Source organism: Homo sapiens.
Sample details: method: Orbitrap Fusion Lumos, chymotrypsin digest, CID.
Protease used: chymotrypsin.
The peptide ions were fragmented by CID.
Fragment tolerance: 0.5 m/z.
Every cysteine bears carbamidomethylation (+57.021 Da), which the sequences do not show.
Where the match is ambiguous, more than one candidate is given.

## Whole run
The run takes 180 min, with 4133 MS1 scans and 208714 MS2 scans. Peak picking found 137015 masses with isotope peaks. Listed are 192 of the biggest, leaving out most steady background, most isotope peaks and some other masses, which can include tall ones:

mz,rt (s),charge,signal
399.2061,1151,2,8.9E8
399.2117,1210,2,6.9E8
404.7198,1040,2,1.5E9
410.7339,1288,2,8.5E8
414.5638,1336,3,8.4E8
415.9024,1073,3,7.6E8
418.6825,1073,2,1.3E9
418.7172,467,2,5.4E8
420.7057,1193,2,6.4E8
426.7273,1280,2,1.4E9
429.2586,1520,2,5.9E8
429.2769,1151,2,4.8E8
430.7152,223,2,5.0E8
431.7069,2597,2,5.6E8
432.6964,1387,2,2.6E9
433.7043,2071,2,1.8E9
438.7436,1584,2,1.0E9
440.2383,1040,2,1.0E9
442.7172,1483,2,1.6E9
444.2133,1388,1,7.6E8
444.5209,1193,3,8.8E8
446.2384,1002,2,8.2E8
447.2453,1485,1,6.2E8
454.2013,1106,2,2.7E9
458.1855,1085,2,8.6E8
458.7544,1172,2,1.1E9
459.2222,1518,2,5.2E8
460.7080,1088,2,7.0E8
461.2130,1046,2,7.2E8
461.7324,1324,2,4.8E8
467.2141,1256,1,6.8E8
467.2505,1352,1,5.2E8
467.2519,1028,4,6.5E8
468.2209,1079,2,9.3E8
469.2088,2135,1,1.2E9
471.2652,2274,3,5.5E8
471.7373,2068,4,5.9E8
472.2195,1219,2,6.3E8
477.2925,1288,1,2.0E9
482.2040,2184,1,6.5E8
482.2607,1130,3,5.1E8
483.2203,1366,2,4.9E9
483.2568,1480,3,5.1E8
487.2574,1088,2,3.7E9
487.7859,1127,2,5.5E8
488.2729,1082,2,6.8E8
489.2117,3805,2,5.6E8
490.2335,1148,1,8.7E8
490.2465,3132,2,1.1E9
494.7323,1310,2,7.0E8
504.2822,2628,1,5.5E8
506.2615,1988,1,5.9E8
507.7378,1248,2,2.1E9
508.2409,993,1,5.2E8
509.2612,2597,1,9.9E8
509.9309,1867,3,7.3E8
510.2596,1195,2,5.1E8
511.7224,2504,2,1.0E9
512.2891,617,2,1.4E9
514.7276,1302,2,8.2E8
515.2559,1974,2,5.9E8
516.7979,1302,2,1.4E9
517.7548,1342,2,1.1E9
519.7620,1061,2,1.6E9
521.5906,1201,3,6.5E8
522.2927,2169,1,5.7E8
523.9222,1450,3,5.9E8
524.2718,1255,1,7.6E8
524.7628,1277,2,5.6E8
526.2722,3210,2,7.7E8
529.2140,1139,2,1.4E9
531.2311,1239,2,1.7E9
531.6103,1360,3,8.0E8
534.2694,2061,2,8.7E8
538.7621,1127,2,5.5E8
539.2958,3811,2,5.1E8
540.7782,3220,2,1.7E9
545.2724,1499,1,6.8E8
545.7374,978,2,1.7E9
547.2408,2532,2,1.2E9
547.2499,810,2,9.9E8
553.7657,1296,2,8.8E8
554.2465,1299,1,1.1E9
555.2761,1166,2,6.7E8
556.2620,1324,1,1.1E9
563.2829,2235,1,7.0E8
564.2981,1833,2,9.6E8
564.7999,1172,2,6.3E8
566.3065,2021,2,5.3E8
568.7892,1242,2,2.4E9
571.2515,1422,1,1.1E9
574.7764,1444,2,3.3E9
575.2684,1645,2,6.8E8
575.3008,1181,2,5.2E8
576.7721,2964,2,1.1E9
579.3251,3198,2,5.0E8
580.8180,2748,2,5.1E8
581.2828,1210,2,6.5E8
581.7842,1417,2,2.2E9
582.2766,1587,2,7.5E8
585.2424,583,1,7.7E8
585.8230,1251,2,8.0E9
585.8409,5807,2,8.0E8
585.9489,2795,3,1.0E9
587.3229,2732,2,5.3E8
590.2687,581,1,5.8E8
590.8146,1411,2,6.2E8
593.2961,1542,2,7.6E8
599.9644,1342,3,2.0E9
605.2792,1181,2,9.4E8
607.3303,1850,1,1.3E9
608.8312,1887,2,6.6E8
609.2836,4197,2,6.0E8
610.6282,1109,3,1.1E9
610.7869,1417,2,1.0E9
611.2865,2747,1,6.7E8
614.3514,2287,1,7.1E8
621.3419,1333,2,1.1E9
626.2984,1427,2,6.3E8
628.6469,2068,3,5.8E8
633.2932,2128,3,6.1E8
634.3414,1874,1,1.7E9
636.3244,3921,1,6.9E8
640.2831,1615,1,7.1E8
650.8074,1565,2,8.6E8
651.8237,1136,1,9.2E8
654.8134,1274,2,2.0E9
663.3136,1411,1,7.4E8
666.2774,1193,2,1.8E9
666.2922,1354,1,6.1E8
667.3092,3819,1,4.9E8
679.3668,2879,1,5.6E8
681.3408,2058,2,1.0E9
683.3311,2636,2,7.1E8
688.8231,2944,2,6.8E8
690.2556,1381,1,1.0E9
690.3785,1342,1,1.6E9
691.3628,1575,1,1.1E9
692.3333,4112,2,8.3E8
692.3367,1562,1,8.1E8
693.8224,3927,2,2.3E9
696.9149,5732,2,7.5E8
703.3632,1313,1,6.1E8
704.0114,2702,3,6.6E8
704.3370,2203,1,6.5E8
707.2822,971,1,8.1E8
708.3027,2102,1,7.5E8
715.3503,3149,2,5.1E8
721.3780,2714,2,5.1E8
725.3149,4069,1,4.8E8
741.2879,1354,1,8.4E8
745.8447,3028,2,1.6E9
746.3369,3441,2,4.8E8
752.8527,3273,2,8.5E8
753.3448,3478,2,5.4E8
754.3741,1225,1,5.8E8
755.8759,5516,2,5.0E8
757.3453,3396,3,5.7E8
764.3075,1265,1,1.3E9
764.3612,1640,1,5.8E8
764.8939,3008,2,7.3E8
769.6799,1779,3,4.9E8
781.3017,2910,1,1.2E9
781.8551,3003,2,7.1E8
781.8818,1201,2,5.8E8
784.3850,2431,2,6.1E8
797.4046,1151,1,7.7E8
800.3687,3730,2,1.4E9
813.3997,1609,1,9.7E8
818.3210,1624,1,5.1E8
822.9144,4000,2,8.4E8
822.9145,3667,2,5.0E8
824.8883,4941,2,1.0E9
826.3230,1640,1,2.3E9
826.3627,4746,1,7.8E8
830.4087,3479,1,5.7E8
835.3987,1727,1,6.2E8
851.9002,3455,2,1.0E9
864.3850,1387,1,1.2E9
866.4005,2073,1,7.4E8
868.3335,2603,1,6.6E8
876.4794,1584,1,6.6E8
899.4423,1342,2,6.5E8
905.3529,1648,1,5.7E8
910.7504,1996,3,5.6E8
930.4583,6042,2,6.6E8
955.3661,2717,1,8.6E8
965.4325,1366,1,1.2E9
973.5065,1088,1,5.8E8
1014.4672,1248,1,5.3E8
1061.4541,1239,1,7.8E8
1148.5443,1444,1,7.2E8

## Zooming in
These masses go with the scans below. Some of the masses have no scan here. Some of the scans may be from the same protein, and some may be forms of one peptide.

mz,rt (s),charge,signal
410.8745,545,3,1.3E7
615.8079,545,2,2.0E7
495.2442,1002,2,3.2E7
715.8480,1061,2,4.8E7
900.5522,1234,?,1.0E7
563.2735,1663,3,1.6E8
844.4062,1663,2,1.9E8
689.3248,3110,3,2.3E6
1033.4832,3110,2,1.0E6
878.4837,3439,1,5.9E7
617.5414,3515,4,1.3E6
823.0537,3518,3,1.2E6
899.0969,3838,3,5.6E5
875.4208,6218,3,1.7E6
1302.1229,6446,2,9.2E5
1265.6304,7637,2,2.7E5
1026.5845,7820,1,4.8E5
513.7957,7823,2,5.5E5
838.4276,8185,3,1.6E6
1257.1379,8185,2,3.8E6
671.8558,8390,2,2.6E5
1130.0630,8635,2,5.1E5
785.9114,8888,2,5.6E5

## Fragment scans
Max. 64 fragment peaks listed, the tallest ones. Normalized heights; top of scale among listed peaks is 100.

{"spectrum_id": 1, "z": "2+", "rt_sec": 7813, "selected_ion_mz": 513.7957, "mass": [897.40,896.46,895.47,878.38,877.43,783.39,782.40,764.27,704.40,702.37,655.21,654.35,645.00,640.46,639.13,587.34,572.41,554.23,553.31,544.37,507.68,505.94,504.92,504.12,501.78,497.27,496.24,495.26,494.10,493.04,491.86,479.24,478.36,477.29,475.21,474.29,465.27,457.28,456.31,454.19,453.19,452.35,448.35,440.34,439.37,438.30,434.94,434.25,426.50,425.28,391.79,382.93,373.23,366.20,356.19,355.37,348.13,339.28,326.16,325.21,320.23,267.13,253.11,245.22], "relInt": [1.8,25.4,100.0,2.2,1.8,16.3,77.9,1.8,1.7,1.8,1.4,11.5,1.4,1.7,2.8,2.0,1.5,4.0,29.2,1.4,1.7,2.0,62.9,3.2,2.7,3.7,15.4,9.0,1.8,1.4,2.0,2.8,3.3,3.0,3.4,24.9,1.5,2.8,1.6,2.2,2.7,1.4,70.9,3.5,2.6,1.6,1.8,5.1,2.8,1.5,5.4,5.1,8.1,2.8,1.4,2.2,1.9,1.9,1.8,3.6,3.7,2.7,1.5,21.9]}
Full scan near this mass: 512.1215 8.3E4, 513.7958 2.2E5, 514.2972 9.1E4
Likeliest peptide: APGVDLTQLL - 99%
Peak labels: {"245.22": "y2", "325.21": "b4", "373.23": "y3", "440.34": "b5", "457.28": "y4-NH3", "474.29": "y4", "475.21": "y4+i", "504.92": "prec-H2O²⁺", "553.31": "b6", "554.23": "b6+i", "587.34": "y5", "654.35": "b7", "655.21": "b7+i", "782.40": "b8", "783.39": "b8+i", "878.38": "b9-NH3", "895.47": "b9", "896.46": "b9+i"}

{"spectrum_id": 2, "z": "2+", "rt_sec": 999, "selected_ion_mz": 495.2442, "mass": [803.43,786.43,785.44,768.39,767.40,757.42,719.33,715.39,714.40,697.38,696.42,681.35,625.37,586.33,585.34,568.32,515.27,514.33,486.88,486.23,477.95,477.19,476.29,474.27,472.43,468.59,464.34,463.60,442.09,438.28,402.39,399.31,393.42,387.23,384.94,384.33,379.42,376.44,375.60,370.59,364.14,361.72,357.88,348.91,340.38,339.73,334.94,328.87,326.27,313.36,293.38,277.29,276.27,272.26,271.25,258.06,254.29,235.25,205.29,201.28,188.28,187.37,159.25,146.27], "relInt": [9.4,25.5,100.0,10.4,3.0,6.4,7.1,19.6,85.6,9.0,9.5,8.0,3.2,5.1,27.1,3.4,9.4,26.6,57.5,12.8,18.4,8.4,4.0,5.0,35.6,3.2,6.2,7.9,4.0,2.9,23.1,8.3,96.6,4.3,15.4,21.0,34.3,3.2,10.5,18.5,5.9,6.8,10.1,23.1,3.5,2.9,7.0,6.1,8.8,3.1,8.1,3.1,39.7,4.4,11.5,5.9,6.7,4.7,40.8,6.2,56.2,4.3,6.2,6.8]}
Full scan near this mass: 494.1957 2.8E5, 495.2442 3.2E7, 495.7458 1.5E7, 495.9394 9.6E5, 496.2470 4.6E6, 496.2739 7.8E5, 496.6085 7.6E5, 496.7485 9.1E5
Likeliest peptide: NRKDAEAW - 99%
Peak labels: {"159.25": "immonium W", "205.29": "y1", "254.29": "b2-NH3", "271.25": "b2", "276.27": "y2", "293.38": "b5²⁺", "357.88": "b6²⁺", "387.23": "y3-H2O", "393.42": "b7²⁺", "399.31": "b3", "438.28": "y7²⁺", "476.29": "y4", "486.23": "prec-H2O²⁺", "514.33": "b4", "515.27": "b4+i", "568.32": "b5-NH3", "585.34": "b5", "586.33": "b5+i", "696.42": "b6-H2O", "714.40": "b6", "715.39": "b6+i", "719.33": "y6", "757.42": "a7", "767.40": "b7-H2O", "768.39": "b7-NH3", "785.44": "b7", "786.43": "b7+i"}

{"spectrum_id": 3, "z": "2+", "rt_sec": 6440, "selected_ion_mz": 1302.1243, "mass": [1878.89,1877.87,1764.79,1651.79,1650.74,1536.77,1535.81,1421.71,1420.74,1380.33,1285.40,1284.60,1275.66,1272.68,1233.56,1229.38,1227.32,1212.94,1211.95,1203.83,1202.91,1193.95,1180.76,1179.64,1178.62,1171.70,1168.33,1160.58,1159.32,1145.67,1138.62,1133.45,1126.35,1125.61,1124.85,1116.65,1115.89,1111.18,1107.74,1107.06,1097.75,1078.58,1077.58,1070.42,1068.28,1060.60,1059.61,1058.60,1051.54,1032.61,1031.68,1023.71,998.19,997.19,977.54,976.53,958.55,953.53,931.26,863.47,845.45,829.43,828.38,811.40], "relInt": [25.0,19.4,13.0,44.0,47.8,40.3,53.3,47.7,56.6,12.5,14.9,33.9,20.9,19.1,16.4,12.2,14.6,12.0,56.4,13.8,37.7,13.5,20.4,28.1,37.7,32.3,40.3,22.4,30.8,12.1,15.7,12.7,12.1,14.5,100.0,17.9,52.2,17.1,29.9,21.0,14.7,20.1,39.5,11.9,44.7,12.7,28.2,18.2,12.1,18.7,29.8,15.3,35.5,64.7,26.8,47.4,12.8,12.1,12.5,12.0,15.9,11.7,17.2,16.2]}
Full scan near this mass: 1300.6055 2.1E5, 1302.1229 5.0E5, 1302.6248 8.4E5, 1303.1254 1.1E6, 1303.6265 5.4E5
Likeliest peptide: FNEKSKELTTEIDN(+0.98)NIEQISSY - 65% or FNEKSKELTTEIDNN(+0.98)IEQISSY - 25%
Same sequence; the site is what is uncertain.
Peak labels, assuming the first: {"845.45": "b7-H2O", "863.47": "b7", "953.53": "y8", "958.55": "b8-H2O", "976.53": "b8", "977.54": "b8+i", "1051.54": "y9-NH3", "1059.61": "b9-H2O", "1077.58": "b9", "1078.58": "b9+i", "1107.06": "y19²⁺", "1124.85": "b19²⁺", "1160.58": "b10-H2O", "1168.33": "b20²⁺", "1171.70": "y20²⁺", "1178.62": "b10", "1179.64": "b10+i", "1420.74": "b12", "1421.71": "b12+i", "1535.81": "b13", "1536.77": "b13+i", "1650.74": "b14", "1651.79": "b14+i", "1764.79": "b15", "1877.87": "b16", "1878.89": "b16+i"}

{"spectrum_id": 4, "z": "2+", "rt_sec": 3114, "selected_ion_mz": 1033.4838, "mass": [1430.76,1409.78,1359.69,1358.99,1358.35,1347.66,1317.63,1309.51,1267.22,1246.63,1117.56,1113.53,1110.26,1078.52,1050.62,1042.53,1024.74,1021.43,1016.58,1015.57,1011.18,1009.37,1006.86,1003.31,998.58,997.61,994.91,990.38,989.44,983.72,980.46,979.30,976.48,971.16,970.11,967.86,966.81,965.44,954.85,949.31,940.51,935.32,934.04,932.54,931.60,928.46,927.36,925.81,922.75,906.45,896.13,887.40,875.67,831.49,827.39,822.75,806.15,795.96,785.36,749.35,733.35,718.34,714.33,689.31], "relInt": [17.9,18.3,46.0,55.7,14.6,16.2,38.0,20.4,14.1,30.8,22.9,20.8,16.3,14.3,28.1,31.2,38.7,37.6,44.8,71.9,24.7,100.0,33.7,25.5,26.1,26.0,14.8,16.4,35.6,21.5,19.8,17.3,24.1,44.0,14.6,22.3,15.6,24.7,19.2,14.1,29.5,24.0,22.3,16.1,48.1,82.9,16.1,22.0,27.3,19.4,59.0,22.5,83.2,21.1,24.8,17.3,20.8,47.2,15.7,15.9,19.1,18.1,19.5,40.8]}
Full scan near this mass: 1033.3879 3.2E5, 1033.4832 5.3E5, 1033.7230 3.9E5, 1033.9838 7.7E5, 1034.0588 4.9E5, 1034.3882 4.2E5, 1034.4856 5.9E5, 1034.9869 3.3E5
Likeliest peptide: SQYEQLAEQNRKDAEAW - 99%
Peak labels: {"749.35": "b6", "795.96": "b13²⁺", "875.67": "y7", "896.13": "b15²⁺", "949.31": "b8", "989.44": "y8", "990.38": "y8+i", "1024.74": "prec-H2O²⁺", "1117.56": "y9", "1246.63": "y10", "1317.63": "y11", "1347.66": "b11", "1430.76": "y12"}

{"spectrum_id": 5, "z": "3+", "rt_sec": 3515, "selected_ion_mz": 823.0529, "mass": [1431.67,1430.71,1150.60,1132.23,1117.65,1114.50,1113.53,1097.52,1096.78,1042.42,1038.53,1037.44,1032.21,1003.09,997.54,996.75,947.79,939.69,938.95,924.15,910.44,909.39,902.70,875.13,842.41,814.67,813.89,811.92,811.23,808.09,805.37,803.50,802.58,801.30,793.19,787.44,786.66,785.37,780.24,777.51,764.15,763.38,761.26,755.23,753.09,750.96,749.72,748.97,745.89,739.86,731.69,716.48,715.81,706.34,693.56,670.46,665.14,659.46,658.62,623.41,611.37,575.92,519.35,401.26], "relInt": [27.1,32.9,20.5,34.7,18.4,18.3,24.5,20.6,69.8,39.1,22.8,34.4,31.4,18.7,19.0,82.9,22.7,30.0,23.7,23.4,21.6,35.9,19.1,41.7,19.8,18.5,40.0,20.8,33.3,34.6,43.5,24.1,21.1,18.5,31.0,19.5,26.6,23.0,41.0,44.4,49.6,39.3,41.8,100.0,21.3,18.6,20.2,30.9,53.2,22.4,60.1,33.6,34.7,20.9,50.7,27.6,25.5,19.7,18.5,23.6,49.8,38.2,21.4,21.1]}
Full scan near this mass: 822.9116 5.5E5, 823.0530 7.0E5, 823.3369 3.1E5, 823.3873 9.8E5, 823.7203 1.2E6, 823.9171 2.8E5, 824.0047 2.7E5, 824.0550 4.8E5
Against scan 4, the neutral mass is about 401.18 Da heavier. Shared peaks include scan 4's y9 and y12. Shifted by that mass, divided by the ion's charge: that scan's b6 to 1150.60 (b9 here), b13²⁺ to 996.75 (b16²⁺ here), b15²⁺ to 1096.78 (b18²⁺ here).
Likeliest peptide: NMRSQYEQLAEQNRKDAEAW - 99%
Peak labels: {"519.35": "b8²⁺", "575.92": "b9²⁺", "611.37": "b10²⁺", "659.46": "y11²⁺", "715.81": "y12²⁺", "739.86": "b12²⁺", "755.23": "b19³⁺", "780.24": "y13²⁺ or b6", "785.37": "y19³⁺", "875.13": "b14²⁺", "909.39": "b7", "910.44": "b7+i", "938.95": "b15²⁺", "996.75": "b16²⁺", "1032.21": "b17²⁺", "1037.44": "b8", "1038.53": "b8+i", "1096.78": "b18²⁺", "1117.65": "y9", "1132.23": "b19²⁺", "1150.60": "b9", "1430.71": "y12", "1431.67": "y12+i"}

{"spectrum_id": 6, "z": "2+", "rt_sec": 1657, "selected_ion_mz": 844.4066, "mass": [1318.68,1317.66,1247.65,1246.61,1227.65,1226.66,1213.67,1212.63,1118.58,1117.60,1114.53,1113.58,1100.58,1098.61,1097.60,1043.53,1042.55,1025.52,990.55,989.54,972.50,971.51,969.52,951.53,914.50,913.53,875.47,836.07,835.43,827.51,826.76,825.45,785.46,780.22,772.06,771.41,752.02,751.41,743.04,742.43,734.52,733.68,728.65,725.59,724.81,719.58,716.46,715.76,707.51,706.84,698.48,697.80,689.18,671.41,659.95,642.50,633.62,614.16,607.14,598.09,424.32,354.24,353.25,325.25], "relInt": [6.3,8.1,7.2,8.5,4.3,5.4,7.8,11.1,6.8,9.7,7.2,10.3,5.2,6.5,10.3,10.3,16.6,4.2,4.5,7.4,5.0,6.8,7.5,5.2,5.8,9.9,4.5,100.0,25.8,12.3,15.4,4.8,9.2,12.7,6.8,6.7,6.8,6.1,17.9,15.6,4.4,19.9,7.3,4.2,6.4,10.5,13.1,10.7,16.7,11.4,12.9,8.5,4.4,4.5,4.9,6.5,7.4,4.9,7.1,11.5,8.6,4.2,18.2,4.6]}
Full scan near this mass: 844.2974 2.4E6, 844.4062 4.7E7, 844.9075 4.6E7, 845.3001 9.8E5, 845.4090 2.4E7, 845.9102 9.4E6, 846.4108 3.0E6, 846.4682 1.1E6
Compared with scan 4, the neutral mass is about 378.15 Da lighter. The peaks in common include that scan's y7, y8, y9, y10 and y11. Shifted by that mass: scan 4's b11 to 969.52 (b8 here).
Likeliest peptide: EQLAEQNRKDAEAW - 99%
Peak labels: {"353.25": "b3-H2O", "424.32": "b4-H2O", "671.41": "a6", "706.84": "b12²⁺ or y12-H2O²⁺", "715.76": "y12²⁺", "719.58": "y6", "742.43": "b13²⁺", "780.22": "y13²⁺", "785.46": "a7", "835.43": "prec-H2O²⁺", "875.47": "y7", "951.53": "b8-H2O", "969.52": "b8", "971.51": "y8-H2O", "989.54": "y8", "990.55": "y8+i", "1097.60": "b9", "1098.61": "b9+i", "1100.58": "y9-NH3", "1117.60": "y9", "1118.58": "y9+i", "1212.63": "b10", "1213.67": "b10+i", "1246.61": "y10", "1247.65": "y10+i", "1317.66": "y11", "1318.68": "y11+i"}

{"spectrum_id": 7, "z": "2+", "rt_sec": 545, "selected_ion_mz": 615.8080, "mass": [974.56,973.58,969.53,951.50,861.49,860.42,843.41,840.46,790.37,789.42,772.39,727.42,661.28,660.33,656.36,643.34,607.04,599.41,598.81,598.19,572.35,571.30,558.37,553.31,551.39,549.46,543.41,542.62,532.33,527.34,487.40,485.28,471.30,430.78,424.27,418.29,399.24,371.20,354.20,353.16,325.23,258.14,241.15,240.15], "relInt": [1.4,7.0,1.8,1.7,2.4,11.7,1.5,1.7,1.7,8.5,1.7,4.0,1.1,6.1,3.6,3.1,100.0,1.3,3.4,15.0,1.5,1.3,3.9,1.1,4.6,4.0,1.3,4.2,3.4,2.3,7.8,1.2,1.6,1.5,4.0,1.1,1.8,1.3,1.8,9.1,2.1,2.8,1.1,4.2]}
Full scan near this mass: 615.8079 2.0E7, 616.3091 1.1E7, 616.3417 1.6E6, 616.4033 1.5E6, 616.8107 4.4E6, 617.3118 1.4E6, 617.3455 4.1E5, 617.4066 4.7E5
Relative to scan 6, the neutral mass is about 457.20 Da lighter. Recurring here: that scan's b8. Moved by the same mass: scan 6's y7 to 418.29 (y3 here), y8 to 532.33 (y4 here), y9 to 660.33 (y5 here), y10 to 789.42 (y6 here), y11 to 860.42 (y7 here).
Likeliest peptide: EQLAEQNRKD - 99%
Peak labels: {"240.15": "b2-H2O", "258.14": "b2", "353.16": "b3-H2O", "418.29": "y3", "424.27": "b4-H2O", "487.40": "y8²⁺", "532.33": "y4", "549.46": "b9²⁺", "551.39": "y9²⁺", "571.30": "b5", "607.04": "prec-H2O²⁺", "643.34": "y5-NH3", "660.33": "y5", "661.28": "y5+i", "789.42": "y6", "790.37": "y6+i", "860.42": "y7", "861.49": "y7+i", "969.53": "b8", "973.58": "y8", "974.56": "y8+i"}

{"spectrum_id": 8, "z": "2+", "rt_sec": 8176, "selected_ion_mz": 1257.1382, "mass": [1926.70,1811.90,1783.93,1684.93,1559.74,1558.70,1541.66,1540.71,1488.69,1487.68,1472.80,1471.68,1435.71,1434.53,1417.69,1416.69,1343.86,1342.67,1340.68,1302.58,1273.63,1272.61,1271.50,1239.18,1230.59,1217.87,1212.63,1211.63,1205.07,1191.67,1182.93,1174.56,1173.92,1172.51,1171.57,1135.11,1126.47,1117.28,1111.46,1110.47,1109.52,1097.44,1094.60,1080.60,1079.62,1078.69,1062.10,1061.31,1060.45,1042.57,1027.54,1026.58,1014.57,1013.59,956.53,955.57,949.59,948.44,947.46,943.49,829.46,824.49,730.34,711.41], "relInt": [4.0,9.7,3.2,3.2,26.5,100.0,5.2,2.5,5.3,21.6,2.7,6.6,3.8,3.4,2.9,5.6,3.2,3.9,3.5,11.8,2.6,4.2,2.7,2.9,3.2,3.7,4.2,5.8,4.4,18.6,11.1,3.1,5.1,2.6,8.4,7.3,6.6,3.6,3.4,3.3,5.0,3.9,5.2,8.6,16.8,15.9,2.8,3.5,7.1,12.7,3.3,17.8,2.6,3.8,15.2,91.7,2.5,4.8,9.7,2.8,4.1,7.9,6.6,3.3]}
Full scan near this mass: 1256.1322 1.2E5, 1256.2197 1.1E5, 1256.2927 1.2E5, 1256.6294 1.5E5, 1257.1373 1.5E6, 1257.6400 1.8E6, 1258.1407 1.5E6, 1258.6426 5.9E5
Likeliest peptide: RNVSTGDVNVEMNAAPGVDLTQLL - 99%
Peak labels: {"730.34": "b7", "829.46": "b8", "943.49": "b9", "955.57": "y9", "956.53": "y9+i", "1026.58": "y10", "1027.54": "y10+i", "1042.57": "b10", "1079.62": "y11-H2O", "1171.57": "b11", "1172.51": "b11+i", "1191.67": "b23²⁺", "1211.63": "y12", "1212.63": "y12+i", "1302.58": "b12", "1342.67": "y13", "1343.86": "y13+i", "1416.69": "b13", "1417.69": "b13+i", "1471.68": "y14", "1472.80": "y14+i", "1487.68": "b14", "1488.69": "b14+i", "1540.71": "b15-H2O", "1541.66": "b15-NH3", "1558.70": "b15", "1559.74": "b15+i", "1684.93": "y16", "1783.93": "y17", "1811.90": "b18"}

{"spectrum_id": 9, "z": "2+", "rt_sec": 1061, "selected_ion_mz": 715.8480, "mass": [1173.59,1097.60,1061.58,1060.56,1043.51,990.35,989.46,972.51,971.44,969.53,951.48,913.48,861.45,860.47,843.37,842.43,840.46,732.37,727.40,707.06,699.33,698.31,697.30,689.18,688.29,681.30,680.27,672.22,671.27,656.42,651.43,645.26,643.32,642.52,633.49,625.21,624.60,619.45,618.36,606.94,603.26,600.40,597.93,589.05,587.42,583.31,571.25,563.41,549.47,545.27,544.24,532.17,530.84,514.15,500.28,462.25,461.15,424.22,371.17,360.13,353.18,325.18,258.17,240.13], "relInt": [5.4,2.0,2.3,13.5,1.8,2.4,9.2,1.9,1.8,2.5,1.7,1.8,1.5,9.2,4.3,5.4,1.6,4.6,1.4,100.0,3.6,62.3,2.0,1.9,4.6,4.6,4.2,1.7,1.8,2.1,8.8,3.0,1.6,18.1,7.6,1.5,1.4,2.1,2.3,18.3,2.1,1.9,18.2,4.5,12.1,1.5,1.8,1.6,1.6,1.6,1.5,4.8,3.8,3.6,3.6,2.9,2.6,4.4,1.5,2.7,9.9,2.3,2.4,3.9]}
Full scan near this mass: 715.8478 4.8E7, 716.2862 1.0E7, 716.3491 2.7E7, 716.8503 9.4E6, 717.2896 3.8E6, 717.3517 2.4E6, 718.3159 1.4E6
Compared with scan 7, the neutral mass is about 200.08 Da heavier. Recurring here: scan 7's b2 and b8. Shifted by that mass: that scan's y3 to 618.36 (y5 here), y4 to 732.37 (y6 here), y5 to 860.47 (y7 here), y6 to 989.46 (y8 here), y7 to 1060.56 (y9 here).
Likeliest peptide: EQLAEQNRKDAE - 99%
Peak labels: {"240.13": "b2-H2O", "258.17": "b2", "353.18": "b3-H2O", "424.22": "b4-H2O", "462.25": "y4", "530.84": "y9²⁺", "587.42": "y10²⁺", "597.93": "b10-H2O²⁺", "606.94": "b10²⁺", "618.36": "y5", "642.52": "b11²⁺ or y11-H2O²⁺", "651.43": "y11²⁺", "681.30": "b6-H2O", "699.33": "b6", "707.06": "prec-H2O²⁺", "732.37": "y6", "842.43": "y7-H2O", "860.47": "y7", "861.45": "y7+i", "951.48": "b8-H2O", "969.53": "b8", "989.46": "y8", "990.35": "y8+i", "1060.56": "y9", "1061.58": "y9+i", "1097.60": "b9", "1173.59": "y10"}

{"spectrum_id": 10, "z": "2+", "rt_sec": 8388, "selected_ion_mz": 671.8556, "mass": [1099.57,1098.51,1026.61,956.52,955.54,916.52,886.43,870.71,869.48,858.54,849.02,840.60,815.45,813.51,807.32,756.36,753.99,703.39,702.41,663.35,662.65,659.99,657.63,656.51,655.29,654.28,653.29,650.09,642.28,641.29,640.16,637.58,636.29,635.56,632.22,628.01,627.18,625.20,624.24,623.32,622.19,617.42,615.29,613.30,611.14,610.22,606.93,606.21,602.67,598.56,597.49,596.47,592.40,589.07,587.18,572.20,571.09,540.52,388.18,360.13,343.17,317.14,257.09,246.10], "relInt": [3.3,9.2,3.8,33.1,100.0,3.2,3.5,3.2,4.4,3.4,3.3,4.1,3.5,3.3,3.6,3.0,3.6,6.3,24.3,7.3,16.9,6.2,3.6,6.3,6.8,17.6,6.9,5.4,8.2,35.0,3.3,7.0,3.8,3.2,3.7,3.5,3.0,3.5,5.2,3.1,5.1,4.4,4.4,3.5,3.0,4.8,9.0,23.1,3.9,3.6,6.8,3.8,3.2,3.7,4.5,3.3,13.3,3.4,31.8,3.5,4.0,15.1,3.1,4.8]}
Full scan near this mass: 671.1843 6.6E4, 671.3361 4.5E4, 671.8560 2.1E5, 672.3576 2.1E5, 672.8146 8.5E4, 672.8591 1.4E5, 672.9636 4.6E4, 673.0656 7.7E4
Compared with scan 1, the neutral mass is about 316.12 Da heavier. Shifted by that mass: scan 1's b4 to 641.29 (b7 here), b5 to 756.36 (b8 here), b6 to 869.48 (b9 here), b8 to 1098.51 (b11 here).
Likeliest peptide: MNAAPGVDLTQLL - 99%
Peak labels: {"246.10": "b2", "317.14": "b3", "360.13": "a4", "388.18": "b4", "613.30": "a7", "624.24": "b7-NH3", "641.29": "b7", "642.28": "b7+i", "662.65": "prec-H2O²⁺", "702.41": "y6", "703.39": "y6+i", "756.36": "b8", "858.54": "y8", "869.48": "b9", "955.54": "y9", "956.52": "y9+i", "1026.61": "y10", "1098.51": "b11", "1099.57": "b11+i"}

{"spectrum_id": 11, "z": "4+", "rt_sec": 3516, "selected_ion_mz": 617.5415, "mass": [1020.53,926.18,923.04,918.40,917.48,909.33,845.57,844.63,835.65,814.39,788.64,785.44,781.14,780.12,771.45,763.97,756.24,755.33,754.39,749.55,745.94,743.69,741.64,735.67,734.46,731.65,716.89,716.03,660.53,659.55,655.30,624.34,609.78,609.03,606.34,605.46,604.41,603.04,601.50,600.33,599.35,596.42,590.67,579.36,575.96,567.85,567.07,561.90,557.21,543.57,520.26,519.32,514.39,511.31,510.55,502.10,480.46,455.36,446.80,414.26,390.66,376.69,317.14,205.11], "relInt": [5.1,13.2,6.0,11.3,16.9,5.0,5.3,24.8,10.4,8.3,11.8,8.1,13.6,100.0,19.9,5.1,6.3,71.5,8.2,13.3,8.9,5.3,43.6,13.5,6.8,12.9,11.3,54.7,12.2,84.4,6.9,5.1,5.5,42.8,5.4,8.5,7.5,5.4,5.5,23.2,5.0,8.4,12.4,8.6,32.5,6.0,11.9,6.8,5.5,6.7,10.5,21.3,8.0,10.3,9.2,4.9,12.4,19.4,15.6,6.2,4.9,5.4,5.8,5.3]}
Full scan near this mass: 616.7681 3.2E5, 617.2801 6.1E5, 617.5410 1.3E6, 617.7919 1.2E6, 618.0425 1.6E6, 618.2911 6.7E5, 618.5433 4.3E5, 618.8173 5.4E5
Same neutral mass as scan 5, at another charge and at about the same time. Recurring here: scan 5's b7, b8²⁺, b9²⁺, b19³⁺, y11²⁺ and y12²⁺.
Likeliest peptide: NMRSQYEQLAEQNRKDAEAW - 99%
Peak labels: {"205.11": "y1", "390.66": "b6²⁺", "455.36": "b7²⁺", "519.32": "b8²⁺", "575.96": "b9²⁺", "599.35": "b5-H2O", "600.33": "b5-NH3", "601.50": "b5-NH3+i", "659.55": "y11²⁺", "716.03": "y12²⁺", "731.65": "b18³⁺ or b12-NH3²⁺", "741.64": "y18³⁺", "755.33": "b19³⁺", "780.12": "y13²⁺", "844.63": "y14²⁺", "909.33": "b7", "926.18": "y15²⁺"}

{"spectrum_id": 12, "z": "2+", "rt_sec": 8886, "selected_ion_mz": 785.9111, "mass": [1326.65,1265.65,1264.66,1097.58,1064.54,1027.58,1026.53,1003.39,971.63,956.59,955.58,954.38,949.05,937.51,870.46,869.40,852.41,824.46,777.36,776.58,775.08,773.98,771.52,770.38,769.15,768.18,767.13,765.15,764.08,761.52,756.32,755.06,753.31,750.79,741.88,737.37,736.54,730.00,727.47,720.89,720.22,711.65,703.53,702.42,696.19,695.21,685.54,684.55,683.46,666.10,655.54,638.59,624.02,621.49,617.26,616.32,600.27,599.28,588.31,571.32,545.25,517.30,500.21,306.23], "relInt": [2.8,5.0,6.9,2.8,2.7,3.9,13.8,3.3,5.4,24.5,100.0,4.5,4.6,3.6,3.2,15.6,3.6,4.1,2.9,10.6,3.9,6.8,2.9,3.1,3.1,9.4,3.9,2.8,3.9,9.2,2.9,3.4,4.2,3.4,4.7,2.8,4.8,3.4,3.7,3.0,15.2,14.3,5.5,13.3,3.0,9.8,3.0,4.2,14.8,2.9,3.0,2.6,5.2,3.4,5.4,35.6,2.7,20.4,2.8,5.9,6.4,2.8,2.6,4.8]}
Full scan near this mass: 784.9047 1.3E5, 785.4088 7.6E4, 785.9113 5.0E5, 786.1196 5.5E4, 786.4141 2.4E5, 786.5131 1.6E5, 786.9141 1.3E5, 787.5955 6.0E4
Against scan 10, this peptide measures about 228.11 Da heavier. Recurring here: that scan's y6, y9 and y10. Moved by the same mass: scan 10's b3 to 545.25 (b5 here), b4 to 616.32 (b6 here), b7 to 869.40 (b9 here), b11 to 1326.65 (b13 here).
Likeliest peptide: VEMNAAPGVDLTQLL - 90%
Peak labels: {"517.30": "a5", "545.25": "b5", "588.31": "a6", "599.28": "b6-NH3", "600.27": "b6-NH3+i", "616.32": "b6", "617.26": "b6+i", "695.21": "b7-H2O", "696.19": "b7-H2O+i", "702.42": "y6", "703.53": "y6+i", "753.31": "b8-NH3", "770.38": "b8", "776.58": "prec-H2O²⁺", "852.41": "b9-NH3", "869.40": "b9", "870.46": "b9+i", "937.51": "y9-H2O", "955.58": "y9", "956.59": "y9+i", "1026.53": "y10", "1027.58": "y10+i", "1326.65": "b13"}

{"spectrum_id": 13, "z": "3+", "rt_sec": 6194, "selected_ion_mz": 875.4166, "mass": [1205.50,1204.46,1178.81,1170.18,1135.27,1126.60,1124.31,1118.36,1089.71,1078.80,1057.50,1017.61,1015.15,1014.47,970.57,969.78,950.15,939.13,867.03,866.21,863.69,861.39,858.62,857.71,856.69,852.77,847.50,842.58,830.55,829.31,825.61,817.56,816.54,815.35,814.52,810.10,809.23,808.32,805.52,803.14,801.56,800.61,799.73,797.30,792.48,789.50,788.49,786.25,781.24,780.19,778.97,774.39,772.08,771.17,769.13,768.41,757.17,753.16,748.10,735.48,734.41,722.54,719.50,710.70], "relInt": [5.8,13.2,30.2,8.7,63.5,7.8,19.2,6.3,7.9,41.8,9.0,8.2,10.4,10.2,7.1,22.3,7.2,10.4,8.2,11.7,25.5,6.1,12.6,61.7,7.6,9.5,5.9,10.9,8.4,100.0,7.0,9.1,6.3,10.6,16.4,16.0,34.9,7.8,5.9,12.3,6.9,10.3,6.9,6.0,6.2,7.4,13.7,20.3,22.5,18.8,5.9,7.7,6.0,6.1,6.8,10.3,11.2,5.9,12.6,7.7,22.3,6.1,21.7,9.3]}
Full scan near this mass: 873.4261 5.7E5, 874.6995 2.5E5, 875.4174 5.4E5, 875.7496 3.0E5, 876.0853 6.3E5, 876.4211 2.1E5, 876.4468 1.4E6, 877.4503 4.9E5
Likeliest peptide: FNEKSKELTTEIDNNIEQISSY, carrying a sodium ion in place of a proton (+21.982 Da) at an undetermined site - 90%
Peak labels: {"734.41": "b6", "735.48": "b6+i", "768.41": "b13²⁺", "825.61": "b14²⁺", "861.39": "y7", "939.13": "b16²⁺", "1014.47": "b17²⁺", "1078.80": "b18²⁺", "1089.71": "y9", "1135.27": "b19²⁺", "1178.81": "b20²⁺ or b10", "1204.46": "y10", "1205.50": "y10+i"}

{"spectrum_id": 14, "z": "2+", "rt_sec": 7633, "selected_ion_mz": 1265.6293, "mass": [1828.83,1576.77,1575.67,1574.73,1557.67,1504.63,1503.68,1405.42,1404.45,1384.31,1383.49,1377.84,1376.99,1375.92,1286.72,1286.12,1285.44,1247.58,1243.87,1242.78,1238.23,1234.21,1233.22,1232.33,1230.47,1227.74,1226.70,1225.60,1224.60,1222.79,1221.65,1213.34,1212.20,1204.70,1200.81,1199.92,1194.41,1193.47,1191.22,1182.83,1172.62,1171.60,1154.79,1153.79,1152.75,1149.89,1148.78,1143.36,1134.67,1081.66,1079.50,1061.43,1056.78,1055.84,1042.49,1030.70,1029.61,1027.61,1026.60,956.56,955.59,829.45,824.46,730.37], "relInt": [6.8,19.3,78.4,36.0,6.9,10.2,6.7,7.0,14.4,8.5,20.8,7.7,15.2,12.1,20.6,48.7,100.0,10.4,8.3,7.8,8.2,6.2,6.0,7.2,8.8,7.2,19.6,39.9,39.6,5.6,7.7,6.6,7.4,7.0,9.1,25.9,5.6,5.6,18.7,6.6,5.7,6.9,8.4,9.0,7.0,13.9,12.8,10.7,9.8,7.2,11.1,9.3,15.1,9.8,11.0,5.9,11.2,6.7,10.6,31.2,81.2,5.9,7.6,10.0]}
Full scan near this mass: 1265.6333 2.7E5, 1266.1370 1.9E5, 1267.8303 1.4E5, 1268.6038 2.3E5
Against scan 8, the neutral mass is about 16.98 Da heavier. Shared peaks include scan 8's b7, b8, b10, b11, y9 and y10. Moved by the same mass: that scan's b14 to 1504.63, b15 to 1575.67, b18 to 1828.83.
Likeliest peptide: RNVSTGDVNVEM(+15.99)N(+0.98)AAPGVDLTQLL - 75%
Peak labels: {"730.37": "b7", "829.45": "b8", "955.59": "y9", "956.56": "y9+i", "1026.60": "y10", "1027.61": "y10+i", "1042.49": "b10", "1079.50": "b21²⁺ or y11-H2O", "1171.60": "b11", "1172.62": "b11+i", "1504.63": "b14", "1557.67": "b15-H2O", "1575.67": "b15", "1576.77": "b15+i", "1828.83": "b18"}

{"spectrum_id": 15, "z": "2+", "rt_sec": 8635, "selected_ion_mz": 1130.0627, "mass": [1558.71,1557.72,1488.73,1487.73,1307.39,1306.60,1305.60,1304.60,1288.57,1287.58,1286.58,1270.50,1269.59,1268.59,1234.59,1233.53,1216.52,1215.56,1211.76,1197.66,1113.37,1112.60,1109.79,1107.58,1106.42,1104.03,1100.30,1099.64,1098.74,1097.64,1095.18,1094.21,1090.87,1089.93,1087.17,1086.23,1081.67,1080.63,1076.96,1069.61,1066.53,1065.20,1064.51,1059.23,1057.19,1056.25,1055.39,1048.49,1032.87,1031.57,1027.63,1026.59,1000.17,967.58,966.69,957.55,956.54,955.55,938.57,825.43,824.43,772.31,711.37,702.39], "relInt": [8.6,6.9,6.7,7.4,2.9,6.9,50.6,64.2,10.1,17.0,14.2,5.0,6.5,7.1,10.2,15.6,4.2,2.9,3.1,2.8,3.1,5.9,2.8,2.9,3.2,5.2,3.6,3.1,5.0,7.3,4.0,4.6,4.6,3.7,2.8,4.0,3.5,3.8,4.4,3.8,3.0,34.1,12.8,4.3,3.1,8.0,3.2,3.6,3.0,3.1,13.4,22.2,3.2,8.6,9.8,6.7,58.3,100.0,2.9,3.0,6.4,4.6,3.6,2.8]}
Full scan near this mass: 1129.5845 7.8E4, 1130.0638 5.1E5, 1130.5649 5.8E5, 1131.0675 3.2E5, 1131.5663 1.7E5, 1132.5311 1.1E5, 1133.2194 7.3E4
Against scan 8, the neutral mass is about 254.15 Da lighter. The peaks in common include that scan's y9, y10 and y12. Shifted by that mass: scan 8's b12 to 1048.49 (b10 here), b14 to 1233.53 (b12 here), b15 to 1304.60 (b13 here), b18 to 1557.72 (b16 here).
Likeliest peptide: VSTGDVNVEM(+15.99)NAAPGVDLTQLL - 90%
Peak labels: {"702.39": "y6", "772.31": "b8", "938.57": "y9-NH3", "955.55": "y9", "956.54": "y9+i", "1026.59": "y10", "1027.63": "y10+i", "1031.57": "b10-NH3", "1048.49": "b10", "1080.63": "y11-NH3", "1097.64": "y11", "1098.74": "y11+i", "1211.76": "y12", "1215.56": "b12-H2O", "1216.52": "b12-NH3", "1233.53": "b12", "1234.59": "b12+i", "1286.58": "b13-H2O", "1287.58": "b13-NH3", "1288.57": "b13-NH3+i", "1304.60": "b13", "1305.60": "b13+i", "1487.73": "y14", "1488.73": "y14+i", "1557.72": "b16"}

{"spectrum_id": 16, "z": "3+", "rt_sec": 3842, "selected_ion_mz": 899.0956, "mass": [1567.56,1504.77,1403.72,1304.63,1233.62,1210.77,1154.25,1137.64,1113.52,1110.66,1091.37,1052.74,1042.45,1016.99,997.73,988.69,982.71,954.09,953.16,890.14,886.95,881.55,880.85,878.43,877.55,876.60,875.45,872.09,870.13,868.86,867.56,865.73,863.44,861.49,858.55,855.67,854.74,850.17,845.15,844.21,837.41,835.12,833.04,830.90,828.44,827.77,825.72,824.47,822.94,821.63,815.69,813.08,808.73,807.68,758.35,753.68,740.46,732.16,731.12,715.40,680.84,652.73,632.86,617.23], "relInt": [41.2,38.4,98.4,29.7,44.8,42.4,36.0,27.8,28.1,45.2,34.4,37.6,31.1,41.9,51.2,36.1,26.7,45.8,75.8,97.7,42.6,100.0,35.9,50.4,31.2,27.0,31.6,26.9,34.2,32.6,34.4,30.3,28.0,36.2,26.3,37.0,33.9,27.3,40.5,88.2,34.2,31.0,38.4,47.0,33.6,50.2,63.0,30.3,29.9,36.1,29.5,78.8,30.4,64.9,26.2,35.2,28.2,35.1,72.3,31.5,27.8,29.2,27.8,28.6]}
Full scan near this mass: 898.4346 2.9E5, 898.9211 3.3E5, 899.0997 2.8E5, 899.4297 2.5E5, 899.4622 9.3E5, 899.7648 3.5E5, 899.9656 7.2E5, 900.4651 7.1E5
Likeliest peptide: LNNMRSQYEQLAEQNRKDAEAW at M+1 - 25% or LN(+0.98)NMRSQYEQLAEQNRKDAEAW - 5%
A deamidated peptide is hard to tell from a heavier isotope of the unmodified one.
Peak labels, assuming the first: {"632.86": "b10²⁺", "740.46": "b18³⁺", "858.55": "y7-NH3", "875.45": "y7", "988.69": "b16²⁺", "1052.74": "b17²⁺"}

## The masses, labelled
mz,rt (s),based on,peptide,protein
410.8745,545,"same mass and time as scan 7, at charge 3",EQLAEQNRKD,"KRT10 (or a close relative), a contaminant"
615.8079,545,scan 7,EQLAEQNRKD,"KRT10 (or a close relative), a contaminant"
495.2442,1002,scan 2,NRKDAEAW,"KRT10 (or a close relative), a contaminant"
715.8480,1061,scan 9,EQLAEQNRKDAE,"KRT10 (or a close relative), a contaminant"
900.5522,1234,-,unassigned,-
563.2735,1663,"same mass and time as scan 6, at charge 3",EQLAEQNRKDAEAW,"KRT10 (or a close relative), a contaminant"
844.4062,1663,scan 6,EQLAEQNRKDAEAW,"KRT10 (or a close relative), a contaminant"
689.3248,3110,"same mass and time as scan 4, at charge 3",SQYEQLAEQNRKDAEAW,"KRT10 (or a close relative), a contaminant"
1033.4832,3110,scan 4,SQYEQLAEQNRKDAEAW,"KRT10 (or a close relative), a contaminant"
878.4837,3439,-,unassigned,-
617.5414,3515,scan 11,NMRSQYEQLAEQNRKDAEAW,"KRT10 (or a close relative), a contaminant"
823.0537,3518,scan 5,NMRSQYEQLAEQNRKDAEAW,"KRT10 (or a close relative), a contaminant"
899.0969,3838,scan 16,LNNMRSQYEQLAEQNRKDAEAW at M+1 (only a guess),"KRT10 (or a close relative), a contaminant, if the peptide is right"
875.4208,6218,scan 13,"FNEKSKELTTEIDNNIEQISSY, carrying a sodium ion in place of a proton (+21.982 Da) at an undetermined site","KRT10 (or a close relative), a contaminant"
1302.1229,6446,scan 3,FNEKSKELTTEIDN(+0.98)NIEQISSY (site uncertain),"KRT10 (or a close relative), a contaminant"
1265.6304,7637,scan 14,RNVSTGDVNVEM(+15.99)N(+0.98)AAPGVDLTQLL (uncertain),"KRT10 (or a close relative), a contaminant, if the peptide is right"
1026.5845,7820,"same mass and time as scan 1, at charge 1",APGVDLTQLL,"KRT10 (or a close relative), a contaminant"
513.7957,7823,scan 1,APGVDLTQLL,"KRT10 (or a close relative), a contaminant"
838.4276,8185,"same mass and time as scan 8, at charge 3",RNVSTGDVNVEMNAAPGVDLTQLL,"KRT10 (or a close relative), a contaminant"
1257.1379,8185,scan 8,RNVSTGDVNVEMNAAPGVDLTQLL,"KRT10 (or a close relative), a contaminant"
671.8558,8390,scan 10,MNAAPGVDLTQLL,"KRT10 (or a close relative), a contaminant"
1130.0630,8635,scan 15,VSTGDVNVEM(+15.99)NAAPGVDLTQLL,"KRT10 (or a close relative), a contaminant"
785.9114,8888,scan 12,VEMNAAPGVDLTQLL,"KRT10 (or a close relative), a contaminant"

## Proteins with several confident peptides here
- Scans 1, 2, 3, 4, 5, 6, 7, 8, 9, 10, 11, 12, 13 and 15: 12 peptides of Keratin, type I cytoskeletal 10 (KRT10, P13645), a common contaminant. These scans cover residues 295-318 and 320-361 of its 584 residues. 1 of the peptides could also come from a close relative. Scans 14 and 16 may belong here too.